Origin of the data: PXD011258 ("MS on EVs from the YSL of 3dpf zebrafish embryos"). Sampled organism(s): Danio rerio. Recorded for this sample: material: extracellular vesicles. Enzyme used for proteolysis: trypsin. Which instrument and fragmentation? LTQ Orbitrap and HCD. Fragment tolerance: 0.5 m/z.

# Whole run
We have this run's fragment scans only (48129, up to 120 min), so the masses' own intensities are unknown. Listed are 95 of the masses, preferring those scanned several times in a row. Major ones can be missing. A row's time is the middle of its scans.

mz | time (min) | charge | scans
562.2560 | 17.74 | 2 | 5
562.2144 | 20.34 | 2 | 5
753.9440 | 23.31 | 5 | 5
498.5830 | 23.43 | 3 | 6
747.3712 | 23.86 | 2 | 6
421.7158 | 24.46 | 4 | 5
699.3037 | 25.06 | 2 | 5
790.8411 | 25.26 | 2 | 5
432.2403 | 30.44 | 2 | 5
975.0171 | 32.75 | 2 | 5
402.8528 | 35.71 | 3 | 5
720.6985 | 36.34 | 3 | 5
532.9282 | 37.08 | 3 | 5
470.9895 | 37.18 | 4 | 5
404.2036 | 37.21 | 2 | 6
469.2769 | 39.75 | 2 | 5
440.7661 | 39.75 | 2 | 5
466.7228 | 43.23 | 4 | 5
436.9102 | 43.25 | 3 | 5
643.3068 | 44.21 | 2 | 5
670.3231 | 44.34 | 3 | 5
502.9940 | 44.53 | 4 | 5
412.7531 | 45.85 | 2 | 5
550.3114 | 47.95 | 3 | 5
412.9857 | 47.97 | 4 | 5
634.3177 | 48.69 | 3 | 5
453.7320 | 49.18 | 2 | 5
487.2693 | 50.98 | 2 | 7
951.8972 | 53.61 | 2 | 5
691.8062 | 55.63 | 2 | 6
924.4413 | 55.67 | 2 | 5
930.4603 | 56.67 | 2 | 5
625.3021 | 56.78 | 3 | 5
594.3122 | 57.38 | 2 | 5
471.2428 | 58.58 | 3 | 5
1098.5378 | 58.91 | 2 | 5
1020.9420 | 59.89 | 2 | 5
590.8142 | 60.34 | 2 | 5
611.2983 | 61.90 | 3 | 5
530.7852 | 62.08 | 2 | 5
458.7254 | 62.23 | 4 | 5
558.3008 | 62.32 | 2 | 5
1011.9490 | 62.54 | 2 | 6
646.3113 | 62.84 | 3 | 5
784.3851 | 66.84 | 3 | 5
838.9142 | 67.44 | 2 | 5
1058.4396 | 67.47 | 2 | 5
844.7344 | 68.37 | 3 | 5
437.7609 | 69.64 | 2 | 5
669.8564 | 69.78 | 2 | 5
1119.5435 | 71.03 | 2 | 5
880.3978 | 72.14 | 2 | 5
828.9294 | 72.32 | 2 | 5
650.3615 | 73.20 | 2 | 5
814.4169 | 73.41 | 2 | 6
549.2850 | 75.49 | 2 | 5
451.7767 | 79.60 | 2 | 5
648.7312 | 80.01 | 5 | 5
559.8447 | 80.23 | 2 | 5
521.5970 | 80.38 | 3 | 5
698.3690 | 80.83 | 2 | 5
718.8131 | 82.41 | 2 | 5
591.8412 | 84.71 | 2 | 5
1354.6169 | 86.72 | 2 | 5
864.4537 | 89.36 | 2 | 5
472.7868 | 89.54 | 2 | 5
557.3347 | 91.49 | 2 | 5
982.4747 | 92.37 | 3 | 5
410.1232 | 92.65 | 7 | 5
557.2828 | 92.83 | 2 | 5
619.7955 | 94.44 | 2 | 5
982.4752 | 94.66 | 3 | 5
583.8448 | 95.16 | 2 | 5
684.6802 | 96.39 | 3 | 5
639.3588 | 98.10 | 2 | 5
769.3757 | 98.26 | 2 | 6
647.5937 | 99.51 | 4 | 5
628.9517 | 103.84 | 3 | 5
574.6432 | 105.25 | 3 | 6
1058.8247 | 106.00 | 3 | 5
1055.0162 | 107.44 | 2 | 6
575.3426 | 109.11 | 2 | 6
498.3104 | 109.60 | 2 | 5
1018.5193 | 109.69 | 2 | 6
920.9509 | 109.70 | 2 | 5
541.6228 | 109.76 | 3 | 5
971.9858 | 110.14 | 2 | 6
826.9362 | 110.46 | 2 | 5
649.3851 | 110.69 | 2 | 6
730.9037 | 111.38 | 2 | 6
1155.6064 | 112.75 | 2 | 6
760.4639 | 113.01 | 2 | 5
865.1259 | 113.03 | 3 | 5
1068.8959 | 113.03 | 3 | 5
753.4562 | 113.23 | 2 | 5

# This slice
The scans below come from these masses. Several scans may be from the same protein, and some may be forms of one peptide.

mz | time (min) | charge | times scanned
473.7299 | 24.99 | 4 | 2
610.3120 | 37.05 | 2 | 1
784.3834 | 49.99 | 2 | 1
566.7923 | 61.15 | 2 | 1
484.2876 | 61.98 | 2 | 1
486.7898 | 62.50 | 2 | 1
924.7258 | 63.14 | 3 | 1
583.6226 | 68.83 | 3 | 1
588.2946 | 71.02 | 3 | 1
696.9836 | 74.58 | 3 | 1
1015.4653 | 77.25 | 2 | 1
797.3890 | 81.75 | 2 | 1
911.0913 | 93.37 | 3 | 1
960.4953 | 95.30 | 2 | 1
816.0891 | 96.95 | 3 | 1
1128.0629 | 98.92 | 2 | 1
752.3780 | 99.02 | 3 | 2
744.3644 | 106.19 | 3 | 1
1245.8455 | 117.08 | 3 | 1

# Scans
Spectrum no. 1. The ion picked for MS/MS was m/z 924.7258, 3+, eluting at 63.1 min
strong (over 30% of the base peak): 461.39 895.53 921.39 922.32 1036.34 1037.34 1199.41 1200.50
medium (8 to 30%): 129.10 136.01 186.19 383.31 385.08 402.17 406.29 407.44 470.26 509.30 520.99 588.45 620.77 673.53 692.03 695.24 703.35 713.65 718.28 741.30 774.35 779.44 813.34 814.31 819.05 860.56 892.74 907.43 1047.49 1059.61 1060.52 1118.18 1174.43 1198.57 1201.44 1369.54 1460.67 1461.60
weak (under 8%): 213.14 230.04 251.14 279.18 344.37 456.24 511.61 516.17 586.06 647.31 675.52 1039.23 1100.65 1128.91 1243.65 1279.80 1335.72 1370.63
What each peak is: 406.29 y4, 695.24 y6, 921.39 y8, 461.39 y8++, 1036.34 y9, 1199.41 y10, 1369.54 y12, 1243.65 y22++, 813.34 b8, 407.44 b8++, 1059.61 b10, 1174.43 b11, 1460.67 b14, 1039.23 b19++, 129.10 y1-H2O, 186.19 y2-H2O, 136.01 Y immonium, 922.32 y8 isotope, 1200.50 y10 isotope, 1370.63 y12 isotope, 1461.60 b14 isotope
ID: TGKPDENAFVDNDGIYDPEC(+57.02)ESDGK
How sure: 98%
Also possible: none in contention
Protein: Epithelial cell adhesion molecule (epcam, A0AC58H463)

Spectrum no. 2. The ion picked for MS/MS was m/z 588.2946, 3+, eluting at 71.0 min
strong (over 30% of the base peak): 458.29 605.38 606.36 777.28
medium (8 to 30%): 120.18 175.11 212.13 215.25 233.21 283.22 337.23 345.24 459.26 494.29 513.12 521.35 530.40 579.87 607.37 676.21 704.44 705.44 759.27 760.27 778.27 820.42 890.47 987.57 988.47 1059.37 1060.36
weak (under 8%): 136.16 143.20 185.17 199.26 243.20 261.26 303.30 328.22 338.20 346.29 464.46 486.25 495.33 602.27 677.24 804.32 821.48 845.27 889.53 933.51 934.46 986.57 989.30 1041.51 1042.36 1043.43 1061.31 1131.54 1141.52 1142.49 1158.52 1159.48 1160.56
What each peak is: 175.11 y1, 345.24 y3, 458.29 y4, 605.38 y5, 303.30 y5++, 704.44 y6, 889.53 y8, 986.57 y9, 513.12 b4, 676.21 b5, 777.28 b6, 1059.37 b9, 530.40 b9++, 1158.52 b10, 579.87 b10++, 328.22 y3-NH3, 1041.51 b9-H2O, 1042.36 b9-NH3, 521.35 b9-H2O++, 1141.52 b10-NH3, 759.27 b6-H2O or b13++, 120.18 F immonium, 136.16 Y immonium, 459.26 y4 isotope, 677.24 b5 isotope, 778.27 b6 isotope, 1043.43 b9-NH3 isotope
ID: NTHC(+57.02)YTPNAVFIVAR
How sure: 99%
Also possible: none in contention
Protein: L-rhamnose-binding lectin ELEL-1-like (si:dkeyp-98a7.7, A0AC58IHW5)

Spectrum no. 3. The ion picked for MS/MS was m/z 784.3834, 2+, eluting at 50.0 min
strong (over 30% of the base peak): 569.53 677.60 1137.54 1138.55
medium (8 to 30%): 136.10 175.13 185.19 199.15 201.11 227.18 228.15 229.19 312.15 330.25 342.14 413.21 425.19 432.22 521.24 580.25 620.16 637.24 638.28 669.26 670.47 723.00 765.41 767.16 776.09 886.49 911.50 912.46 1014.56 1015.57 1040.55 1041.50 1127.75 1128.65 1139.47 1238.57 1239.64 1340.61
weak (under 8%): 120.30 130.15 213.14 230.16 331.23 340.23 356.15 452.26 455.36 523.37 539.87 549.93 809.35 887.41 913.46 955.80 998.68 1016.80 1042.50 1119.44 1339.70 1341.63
What each peak is: 175.13 y1, 425.19 y3, 669.26 y5, 911.50 y7, 1040.55 y8, 1137.54 y9, 569.53 y9++, 620.16 y10++, 1339.70 y11, 229.19 b2, 330.25 b3, 523.37 y4-NH3, 765.41 y6-NH3, 1119.44 y9-H2O, 413.21 b4-H2O, 201.11 a2, 312.15 y2 or b3-H2O, 1238.57 y10 or b11-H2O, 1041.50 y8 isotope
ID: VETTPEEIEDLHR
How sure: 99%
Also possible: none in contention
Protein: Epoxide hydrolase (ephx1, Q7ZVB4)

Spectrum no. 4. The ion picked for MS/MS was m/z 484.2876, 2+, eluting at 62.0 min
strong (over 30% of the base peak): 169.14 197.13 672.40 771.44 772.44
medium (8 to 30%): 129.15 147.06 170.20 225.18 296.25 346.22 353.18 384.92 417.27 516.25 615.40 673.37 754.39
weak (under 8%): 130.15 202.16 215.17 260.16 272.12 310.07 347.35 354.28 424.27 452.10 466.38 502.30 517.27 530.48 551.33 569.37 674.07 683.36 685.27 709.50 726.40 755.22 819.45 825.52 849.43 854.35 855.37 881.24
What each peak is: 346.22 y4, 417.27 y5, 516.25 y6, 615.40 y7, 672.40 y8, 771.44 y9, 197.13 b2, 296.25 b3, 353.18 b4, 551.33 b6, 215.17 y2-NH3, 272.12 y3-NH3, 754.39 y9-NH3, 169.14 a2, 424.27 a5, 354.28 b4 isotope, 517.27 y6 isotope, 673.37 y8 isotope, 755.22 y9-NH3 isotope, 772.44 y9 isotope
ID: (+26.02)-AVVGVVAGGGR
How sure: 85%
Also possible: other (15%)
Protein: Large ribosomal subunit protein uL2 (rpl8, Q6P0V6)

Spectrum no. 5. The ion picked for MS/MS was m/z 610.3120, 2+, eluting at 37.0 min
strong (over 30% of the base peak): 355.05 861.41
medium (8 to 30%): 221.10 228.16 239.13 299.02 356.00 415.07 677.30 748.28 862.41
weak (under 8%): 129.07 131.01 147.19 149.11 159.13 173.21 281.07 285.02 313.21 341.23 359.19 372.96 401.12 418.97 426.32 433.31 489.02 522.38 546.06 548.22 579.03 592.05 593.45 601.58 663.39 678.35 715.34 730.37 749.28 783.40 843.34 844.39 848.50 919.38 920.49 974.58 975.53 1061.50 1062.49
What each peak is: 147.19 y1, 433.31 y4, 548.22 y5, 677.30 y6, 748.28 y7, 861.41 y8, 974.58 y9, 1061.50 y10, 359.19 b4, 129.07 y1-H2O, 415.07 y4-H2O, 730.37 y7-H2O, 844.39 y8-NH3, 228.16 b3-H2O, 341.23 b4-H2O, 131.01 a2, 678.35 y6 isotope, 749.28 y7 isotope, 862.41 y8 isotope, 975.53 y9 isotope, 1062.49 y10 isotope
ID: GTSILAEDTGQK
How sure: 99%
Also possible: none in contention
Protein: Major facilitator superfamily domain-containing protein 4A (mfsd4a, Q7SXB7)

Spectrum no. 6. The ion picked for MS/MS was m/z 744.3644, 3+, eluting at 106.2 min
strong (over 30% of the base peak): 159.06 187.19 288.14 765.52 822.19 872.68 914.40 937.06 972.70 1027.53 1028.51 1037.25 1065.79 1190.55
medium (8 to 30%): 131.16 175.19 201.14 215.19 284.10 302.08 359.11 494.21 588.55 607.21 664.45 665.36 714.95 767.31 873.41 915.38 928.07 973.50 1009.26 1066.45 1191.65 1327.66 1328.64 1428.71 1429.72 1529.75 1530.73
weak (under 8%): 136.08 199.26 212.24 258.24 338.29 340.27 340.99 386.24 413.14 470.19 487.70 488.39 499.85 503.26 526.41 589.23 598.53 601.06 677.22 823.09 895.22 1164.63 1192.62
What each peak is: 175.19 y1, 338.29 y2, 494.21 y4, 607.21 y5, 767.31 y6, 914.40 y7, 1027.53 y8, 1190.55 y9, 1327.66 y10, 664.45 y10++, 1428.71 y11, 714.95 y11++, 1529.75 y12, 765.52 y12++, 822.19 y13++, 872.68 y14++, 937.06 y15++, 972.70 y16++, 1037.25 y17++, 1065.79 y18++, 159.06 b2, 288.14 b3, 359.11 b4, 589.23 b6, 928.07 y15-H2O++, 470.19 b5-H2O, 131.16 a2, 136.08 Y immonium, 915.38 y7 isotope, 1028.51 y8 isotope, 1191.65 y9 isotope, 1328.64 y10 isotope, 1429.72 y11 isotope, 1530.73 y12 isotope
ID: TGEAETITTHYLFC(+57.02)LGVYR
How sure: 99%
Also possible: none in contention
Protein: ER lumen protein-retaining receptor 2 (kdelr2, Q6PEH1)

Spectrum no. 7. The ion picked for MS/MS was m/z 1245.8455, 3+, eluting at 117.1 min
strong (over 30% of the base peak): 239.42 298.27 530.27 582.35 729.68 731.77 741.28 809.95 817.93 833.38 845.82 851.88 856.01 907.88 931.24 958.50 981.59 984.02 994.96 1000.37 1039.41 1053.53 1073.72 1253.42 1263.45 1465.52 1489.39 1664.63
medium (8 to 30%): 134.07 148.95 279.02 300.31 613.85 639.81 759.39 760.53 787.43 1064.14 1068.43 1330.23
What each peak is: none made
ID: unidentified

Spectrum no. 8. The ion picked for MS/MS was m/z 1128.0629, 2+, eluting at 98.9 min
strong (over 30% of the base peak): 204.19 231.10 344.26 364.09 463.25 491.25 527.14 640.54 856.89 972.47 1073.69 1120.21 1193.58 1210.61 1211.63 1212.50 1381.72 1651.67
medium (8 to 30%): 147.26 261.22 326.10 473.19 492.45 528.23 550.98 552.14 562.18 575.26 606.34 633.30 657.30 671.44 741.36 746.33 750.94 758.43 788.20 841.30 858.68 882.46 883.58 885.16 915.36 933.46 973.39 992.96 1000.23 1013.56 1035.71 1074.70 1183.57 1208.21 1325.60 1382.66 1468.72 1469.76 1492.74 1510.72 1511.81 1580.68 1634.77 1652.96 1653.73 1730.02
What each peak is: 147.26 y1, 204.19 y2, 364.09 y3, 527.14 y4, 640.54 y5, 915.36 y7, 972.47 y8, 1073.69 y9, 1210.61 y10, 1580.68 y14, 1651.67 y15, 231.10 b2, 344.26 b3, 491.25 b4, 746.33 b7, 1468.72 b14, 1492.74 y13-NH3, 1634.77 y15-NH3, 326.10 b3-H2O, 473.19 b4-H2O, 657.30 b6-H2O, 463.25 a4, 528.23 y4 isotope, 973.39 y8 isotope, 1074.70 y9 isotope, 1211.63 y10 isotope, 1469.76 b14 isotope
ID: TELFIAAEGIHTGQFIYC(+57.02)GK
How sure: 99%
Also possible: none in contention
Protein: Large ribosomal subunit protein uL2 (rpl8, Q6P0V6)

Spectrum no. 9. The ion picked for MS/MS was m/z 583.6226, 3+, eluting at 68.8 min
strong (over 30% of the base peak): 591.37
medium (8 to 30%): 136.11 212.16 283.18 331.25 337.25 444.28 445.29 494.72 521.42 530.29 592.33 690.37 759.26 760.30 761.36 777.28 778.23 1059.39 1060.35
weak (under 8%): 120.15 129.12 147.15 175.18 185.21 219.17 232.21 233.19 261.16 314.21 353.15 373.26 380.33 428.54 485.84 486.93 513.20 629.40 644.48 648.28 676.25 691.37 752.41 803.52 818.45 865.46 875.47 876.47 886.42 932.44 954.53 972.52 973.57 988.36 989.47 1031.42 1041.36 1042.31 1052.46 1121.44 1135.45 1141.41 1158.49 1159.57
What each peak is: 175.18 y1, 232.21 y2, 331.25 y3, 444.28 y4, 591.37 y5, 690.37 y6, 761.36 y7, 875.47 y8, 972.52 y9, 353.15 b3, 513.20 b4, 676.25 b5, 777.28 b6, 988.36 b8, 494.72 b8++, 1059.39 b9, 530.29 b9++, 1158.49 b10, 314.21 y3-NH3, 1041.36 b9-H2O, 521.42 b9-H2O++, 648.28 a5, 759.26 b6-H2O or b13++, 120.15 F immonium, 136.11 Y immonium, 445.29 y4 isotope, 592.33 y5 isotope, 691.37 y6 isotope, 778.23 b6 isotope, 876.47 y8 isotope, 973.57 y9 isotope, 989.47 b8 isotope, 1060.35 b9 isotope, 1159.57 b10 isotope
ID: NTHC(+57.02)YTPNAVFIVGR
How sure: 99%
Also possible: none in contention
Protein: a variant or close relative of L-rhamnose-binding lectin ELEL-1-like (si:dkeyp-98a7.7, A0AC58IHW5)

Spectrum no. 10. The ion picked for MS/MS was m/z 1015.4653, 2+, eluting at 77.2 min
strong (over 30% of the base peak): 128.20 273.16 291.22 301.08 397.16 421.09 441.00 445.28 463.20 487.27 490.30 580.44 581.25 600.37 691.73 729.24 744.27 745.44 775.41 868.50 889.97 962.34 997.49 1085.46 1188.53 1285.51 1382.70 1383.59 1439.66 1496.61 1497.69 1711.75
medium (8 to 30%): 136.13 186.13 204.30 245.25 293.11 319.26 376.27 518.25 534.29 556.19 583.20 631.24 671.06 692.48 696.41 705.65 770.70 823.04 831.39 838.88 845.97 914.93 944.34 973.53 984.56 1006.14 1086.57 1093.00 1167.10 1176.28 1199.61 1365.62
What each peak is: 962.34 y8, 1188.53 y10, 1285.51 y11, 1382.70 y12, 691.73 y12++, 1439.66 y13, 1496.61 y14, 1711.75 y17, 319.26 b2, 463.20 b4, 534.29 b5, 944.34 y8-H2O, 1365.62 y12-NH3, 301.08 b2-H2O, 445.28 b4-H2O, 631.24 b7-NH3, 128.20 a1, 291.22 a2, 376.27 b3 or y3, 136.13 Y immonium, 1383.59 y12 isotope, 1497.69 y14 isotope
ID: (+42.01)-LYGSAGGPPPEEAEEKDEL
How sure: 50%
Also possible: other (50%)
Protein: Endoplasmic reticulum chaperone BIP (hspa5, Q7SZD3), if the peptide is right

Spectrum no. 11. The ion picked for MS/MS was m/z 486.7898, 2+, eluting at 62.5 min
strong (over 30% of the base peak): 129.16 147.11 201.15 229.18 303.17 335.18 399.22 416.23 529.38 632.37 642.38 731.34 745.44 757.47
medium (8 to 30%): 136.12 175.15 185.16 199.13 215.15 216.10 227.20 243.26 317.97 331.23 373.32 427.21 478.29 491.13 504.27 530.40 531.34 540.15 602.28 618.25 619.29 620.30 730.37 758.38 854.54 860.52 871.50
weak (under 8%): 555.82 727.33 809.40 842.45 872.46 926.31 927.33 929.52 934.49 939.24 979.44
What each peak is: 147.11 y1, 416.23 y4, 529.38 y5, 642.38 y6, 757.47 y7, 871.50 y8, 216.10 b2, 331.23 b3, 727.33 b7, 129.16 y1-H2O, 229.18 y2-NH3, 399.22 y4-NH3, 854.54 y8-NH3, 199.13 b2-NH3, 427.21 b4-NH3, 809.40 b8-NH3, 303.17 y3 or a3, 530.40 y5 isotope, 758.38 y7 isotope, 872.46 y8 isotope
ID: TNDLIIGVK
How sure: 99%
Also possible: none in contention
Protein: Glutathione hydrolase 7 isoform X1 (ggt7, A0AC58ING3)

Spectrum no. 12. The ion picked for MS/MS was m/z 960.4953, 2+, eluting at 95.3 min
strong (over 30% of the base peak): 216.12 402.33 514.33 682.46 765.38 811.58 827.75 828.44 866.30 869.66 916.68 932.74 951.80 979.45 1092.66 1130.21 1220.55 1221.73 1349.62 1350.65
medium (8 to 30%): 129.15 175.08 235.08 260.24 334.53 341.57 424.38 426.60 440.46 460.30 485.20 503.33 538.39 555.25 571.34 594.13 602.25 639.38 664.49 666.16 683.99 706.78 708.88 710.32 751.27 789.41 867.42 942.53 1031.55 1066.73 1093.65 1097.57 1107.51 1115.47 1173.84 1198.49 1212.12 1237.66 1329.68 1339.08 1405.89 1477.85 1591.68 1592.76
What each peak is: 175.08 y1, 402.33 y3, 602.25 y5, 765.38 y6, 866.30 y7, 979.45 y8, 1092.66 y9, 1220.55 y10, 1349.62 y11, 1477.85 y12, 1591.68 y13, 216.12 b2, 571.34 b5, 828.44 b7, 951.80 prec-H2O++, 867.42 y7 isotope, 1093.65 y9 isotope, 1221.73 y10 isotope, 1350.65 y11 isotope, 1592.76 y13 isotope
ID: TNINQEQLLTYAENIR
How sure: 99%
Also possible: none in contention
Protein: Myogenesis-regulating glycosidase (myorg, A0AC58IAA0)

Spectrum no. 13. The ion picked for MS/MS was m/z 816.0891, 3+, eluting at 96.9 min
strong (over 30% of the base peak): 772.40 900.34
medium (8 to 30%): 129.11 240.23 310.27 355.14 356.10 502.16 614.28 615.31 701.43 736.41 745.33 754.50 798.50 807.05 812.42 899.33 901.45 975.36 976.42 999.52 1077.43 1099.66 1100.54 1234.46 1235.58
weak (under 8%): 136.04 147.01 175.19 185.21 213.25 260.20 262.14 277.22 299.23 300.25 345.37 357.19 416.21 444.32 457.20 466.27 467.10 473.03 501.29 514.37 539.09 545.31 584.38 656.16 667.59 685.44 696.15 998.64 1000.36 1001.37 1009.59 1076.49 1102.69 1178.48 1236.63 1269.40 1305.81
What each peak is: 310.27 y2, 466.27 y4, 812.42 y7, 975.36 y8, 1076.49 y9, 1234.46 y11, 444.32 b4, 501.29 b5, 701.43 b7, 1099.66 b11, 736.41 b15++, 129.11 y1-H2O, 240.23 b2-H2O, 584.38 b6-H2O, 136.04 Y immonium, 976.42 y8 isotope
ID: KESVGTVIGIDLGTTYSC(+57.02)VGVYK
How sure: 99%
Also possible: none in contention
Protein: Endoplasmic reticulum chaperone BIP (hspa5, Q7SZD3)

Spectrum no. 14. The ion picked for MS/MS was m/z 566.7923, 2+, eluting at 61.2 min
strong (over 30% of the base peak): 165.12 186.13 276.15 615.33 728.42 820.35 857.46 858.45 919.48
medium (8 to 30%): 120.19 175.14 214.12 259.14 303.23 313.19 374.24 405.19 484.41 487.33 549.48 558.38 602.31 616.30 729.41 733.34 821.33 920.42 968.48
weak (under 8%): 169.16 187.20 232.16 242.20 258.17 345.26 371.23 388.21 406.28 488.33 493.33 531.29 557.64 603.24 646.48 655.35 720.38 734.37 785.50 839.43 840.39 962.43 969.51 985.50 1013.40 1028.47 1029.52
What each peak is: 175.14 y1, 345.26 y3, 733.34 y7, 820.35 y8, 919.48 y9, 214.12 b2, 313.19 b3, 655.35 b7-H2O, 186.13 a2, 602.31 y6 or b6, 734.37 y7 isotope, 821.33 y8 isotope, 920.42 y9 isotope
ID: NVVSMAADVAR
How sure: 99%
Also possible: none in contention
Protein: Glutathione hydrolase 7 isoform X1 (ggt7, A0AC58ING3)

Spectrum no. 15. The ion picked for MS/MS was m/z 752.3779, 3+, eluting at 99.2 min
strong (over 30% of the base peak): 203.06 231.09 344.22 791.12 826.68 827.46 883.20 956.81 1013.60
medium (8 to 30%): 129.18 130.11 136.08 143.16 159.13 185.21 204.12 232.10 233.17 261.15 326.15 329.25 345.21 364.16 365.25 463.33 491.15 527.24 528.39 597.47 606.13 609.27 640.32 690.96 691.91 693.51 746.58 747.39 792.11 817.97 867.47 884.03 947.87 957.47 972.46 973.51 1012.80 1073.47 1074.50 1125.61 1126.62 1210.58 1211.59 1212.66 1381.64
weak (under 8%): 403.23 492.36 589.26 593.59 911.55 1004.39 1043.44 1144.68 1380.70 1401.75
Same neutral mass as scan 8, at another charge and at about the same time. Shared peaks include scan 8's b4, y2, y3, y4, y5, y8, y9 and y10.
What each peak is: 204.12 y2, 364.16 y3, 527.24 y4, 640.32 y5, 972.46 y8, 1073.47 y9, 1210.58 y10, 606.13 y10++, 1380.70 y12, 690.96 y12++, 791.12 y14++, 826.68 y15++, 883.20 y16++, 589.26 y16+++, 956.81 y17++, 231.09 b2, 344.22 b3, 491.15 b4, 129.18 y1-H2O, 130.11 y1-NH3, 326.15 b3-H2O, 203.06 a2, 136.08 Y immonium, 365.25 y3 isotope, 528.39 y4 isotope, 973.51 y8 isotope
ID: TELFIAAEGIHTGQFIYC(+57.02)GK
How sure: 99%
Also possible: none in contention
Protein: Large ribosomal subunit protein uL2 (rpl8, Q6P0V6)

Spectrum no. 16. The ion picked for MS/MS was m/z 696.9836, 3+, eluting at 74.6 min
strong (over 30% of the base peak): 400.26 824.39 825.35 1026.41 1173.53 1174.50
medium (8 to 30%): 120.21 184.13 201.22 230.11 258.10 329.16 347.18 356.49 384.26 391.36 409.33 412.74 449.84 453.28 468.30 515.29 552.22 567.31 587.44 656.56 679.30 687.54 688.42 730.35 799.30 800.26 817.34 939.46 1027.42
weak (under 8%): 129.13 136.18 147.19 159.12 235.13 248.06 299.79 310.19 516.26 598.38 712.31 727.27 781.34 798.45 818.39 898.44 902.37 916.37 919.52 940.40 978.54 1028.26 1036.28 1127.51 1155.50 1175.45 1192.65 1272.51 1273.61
What each peak is: 147.19 y1, 310.19 y2, 468.30 y4, 567.31 y5, 727.27 y6, 824.39 y7, 412.74 y7++, 939.46 y8, 1026.41 y9, 1173.53 y10, 587.44 y10++, 1272.51 y11, 248.06 b2, 347.18 b3, 515.29 b5, 258.10 b5++, 730.35 b7, 817.34 b8, 409.33 b8++, 916.37 b9, 129.13 y1-H2O, 1155.50 y10-H2O, 230.11 b2-H2O, 329.16 b3-H2O, 598.38 b6-H2O, 712.31 b7-H2O, 799.30 b8-H2O, 898.44 b9-H2O, 449.84 b9-H2O++, 120.21 F immonium, 136.18 Y immonium, 516.26 b5 isotope, 800.26 b8-H2O isotope, 818.39 b8 isotope, 825.35 y7 isotope, 940.40 y8 isotope, 1027.42 y9 isotope, 1174.50 y10 isotope, 1273.61 y11 isotope
ID: C(+57.02)SVPATNSVFSDPC(+57.02)VGTYK
How sure: 99%
Also possible: none in contention
Protein: L-rhamnose-binding lectin ELEL-1-like (si:dkeyp-98a7.7, A0AC58IHW5)

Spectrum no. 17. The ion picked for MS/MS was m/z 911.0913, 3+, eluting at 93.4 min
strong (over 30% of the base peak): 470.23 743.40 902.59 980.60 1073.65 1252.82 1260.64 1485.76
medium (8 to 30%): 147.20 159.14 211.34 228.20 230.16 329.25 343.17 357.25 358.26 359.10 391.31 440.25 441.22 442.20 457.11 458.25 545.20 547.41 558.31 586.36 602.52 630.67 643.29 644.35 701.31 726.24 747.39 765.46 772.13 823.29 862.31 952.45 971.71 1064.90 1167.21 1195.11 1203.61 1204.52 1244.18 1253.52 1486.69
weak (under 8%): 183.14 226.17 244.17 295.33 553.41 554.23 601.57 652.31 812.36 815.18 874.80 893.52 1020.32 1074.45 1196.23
What each peak is: 147.20 y1, 391.31 y3, 547.41 y4, 747.39 y6, 1203.61 y10, 602.52 y10++, 1260.64 y11, 1485.76 y13, 743.40 y13++, 823.29 y14++, 902.59 y16++, 952.45 y17++, 980.60 y18++, 1073.65 y19++, 1195.11 y21++, 1252.82 y22++, 228.20 b2, 343.17 b3, 586.36 b5, 893.52 y16-H2O++, 971.71 y18-H2O++, 812.36 b7-NH3, 558.31 a5, 159.14 W immonium, 1204.52 y10 isotope, 1486.69 y13 isotope
ID: VQDGWWGVGTC(+57.02)PQGPEDDSIRPFK
How sure: 99%
Also possible: none in contention
Protein: Epoxide hydrolase (ephx1, Q7ZVB4)

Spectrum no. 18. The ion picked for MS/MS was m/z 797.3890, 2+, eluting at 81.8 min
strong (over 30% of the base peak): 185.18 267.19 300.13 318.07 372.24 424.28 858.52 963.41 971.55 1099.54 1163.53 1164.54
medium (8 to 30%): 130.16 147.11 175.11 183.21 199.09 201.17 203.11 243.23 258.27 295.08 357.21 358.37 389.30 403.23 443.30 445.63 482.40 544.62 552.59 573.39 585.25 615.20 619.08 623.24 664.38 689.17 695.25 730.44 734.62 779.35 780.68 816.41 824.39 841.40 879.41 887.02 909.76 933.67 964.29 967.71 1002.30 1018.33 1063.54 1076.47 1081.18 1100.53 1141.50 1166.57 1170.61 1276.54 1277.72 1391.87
What each peak is: 147.11 y1, 389.30 y3, 816.41 y6, 963.41 y7, 482.40 y7++, 1076.47 y8, 1163.53 y9, 1276.54 y10, 203.11 b2, 318.07 b3, 879.41 b8, 185.18 b2-H2O, 300.13 b3-H2O, 175.11 a2, 403.23 a4, 964.29 y7 isotope, 1164.54 y9 isotope, 1277.72 y10 isotope
ID: TTDLSLM(+15.99)TYYLEK
How sure: 99%
Also possible: none in contention
Protein: Epithelial cell adhesion molecule (epcam, A0AC58H463)

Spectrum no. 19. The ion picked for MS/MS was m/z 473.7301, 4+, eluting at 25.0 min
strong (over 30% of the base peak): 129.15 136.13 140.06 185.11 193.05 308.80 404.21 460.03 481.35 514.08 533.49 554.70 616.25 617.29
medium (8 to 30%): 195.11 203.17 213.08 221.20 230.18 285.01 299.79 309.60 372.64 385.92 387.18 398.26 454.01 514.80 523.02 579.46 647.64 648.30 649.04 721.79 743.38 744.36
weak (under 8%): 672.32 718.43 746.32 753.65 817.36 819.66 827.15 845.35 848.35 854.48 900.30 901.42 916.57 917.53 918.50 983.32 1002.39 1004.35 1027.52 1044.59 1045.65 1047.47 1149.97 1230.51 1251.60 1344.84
What each peak is: 404.21 y4, 616.25 y6, 308.80 y6++, 744.36 y7, 372.64 y7++, 845.35 y8, 916.57 y9, 1044.59 y10, 523.02 y10++, 579.46 y11++, 648.30 y12++, 721.79 y13++, 481.35 y13+++, 848.35 b7, 1047.47 b9, 387.18 y4-NH3, 1027.52 y10-NH3, 213.08 b2-H2O, 203.17 a2, 299.79 b5++ or y6-H2O++, 554.70 y15+++ or b15+++, 136.13 Y immonium, 617.29 y6 isotope, 917.53 y9 isotope, 1045.65 y10 isotope
ID: ETGYM(+15.99)HIQATKPDTAGR
How sure: 99%
Also possible: none in contention
Protein: Epoxide hydrolase (ephx1, Q7ZVB4)

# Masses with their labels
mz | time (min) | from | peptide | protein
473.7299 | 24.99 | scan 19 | ETGYM(+15.99)HIQATKPDTAGR | ephx1
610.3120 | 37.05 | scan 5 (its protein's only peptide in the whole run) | GTSILAEDTGQK | mfsd4a (rests on one peptide)
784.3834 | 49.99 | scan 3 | VETTPEEIEDLHR | ephx1
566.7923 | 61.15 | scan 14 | NVVSMAADVAR | ggt7
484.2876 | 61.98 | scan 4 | (+26.02)-AVVGVVAGGGR | rpl8
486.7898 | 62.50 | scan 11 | TNDLIIGVK | ggt7
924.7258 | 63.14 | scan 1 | TGKPDENAFVDNDGIYDPEC(+57.02)ESDGK | epcam
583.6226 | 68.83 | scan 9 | NTHC(+57.02)YTPNAVFIVGR | a variant or close relative of si:dkeyp-98a7.7
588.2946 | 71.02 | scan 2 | NTHC(+57.02)YTPNAVFIVAR | si:dkeyp-98a7.7
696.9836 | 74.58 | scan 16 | C(+57.02)SVPATNSVFSDPC(+57.02)VGTYK | si:dkeyp-98a7.7
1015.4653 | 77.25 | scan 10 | (+42.01)-LYGSAGGPPPEEAEEKDEL (only a guess) | hspa5, if the peptide is right
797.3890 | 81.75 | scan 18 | TTDLSLM(+15.99)TYYLEK | epcam
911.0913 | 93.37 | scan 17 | VQDGWWGVGTC(+57.02)PQGPEDDSIRPFK | ephx1
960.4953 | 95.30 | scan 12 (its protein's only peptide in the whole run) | TNINQEQLLTYAENIR | myorg (rests on one peptide)
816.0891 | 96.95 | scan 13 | KESVGTVIGIDLGTTYSC(+57.02)VGVYK | hspa5
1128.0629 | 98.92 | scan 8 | TELFIAAEGIHTGQFIYC(+57.02)GK | rpl8
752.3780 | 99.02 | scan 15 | TELFIAAEGIHTGQFIYC(+57.02)GK | rpl8
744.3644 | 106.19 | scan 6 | TGEAETITTHYLFC(+57.02)LGVYR | kdelr2
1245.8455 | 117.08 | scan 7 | not assigned | -

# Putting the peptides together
- Scans 1 and 18: 2 peptides of Epithelial cell adhesion molecule (epcam, A0AC58H463). These scans cover residues 76-100 and 201-213 of its 303 residues.
- Scans 2, 9 and 16: 3 peptides of L-rhamnose-binding lectin ELEL-1-like (si:dkeyp-98a7.7, A0AC58IHW5) or of its close relatives.
- Scans 3, 17 and 19: 3 peptides of Epoxide hydrolase (ephx1, Q7ZVB4). These scans cover residues 29-65 and 295-311 of its 456 residues.
- Scans 4, 8 and 15: 2 peptides of Large ribosomal subunit protein uL2 (rpl8, Q6P0V6). These scans cover residues 73-92 and 164-174 of its 257 residues.
- Scans 11 and 14: 2 peptides of Glutathione hydrolase 7 isoform X1 (ggt7, A0AC58ING3). These scans cover residues 257-267 and 645-653 of its 668 residues.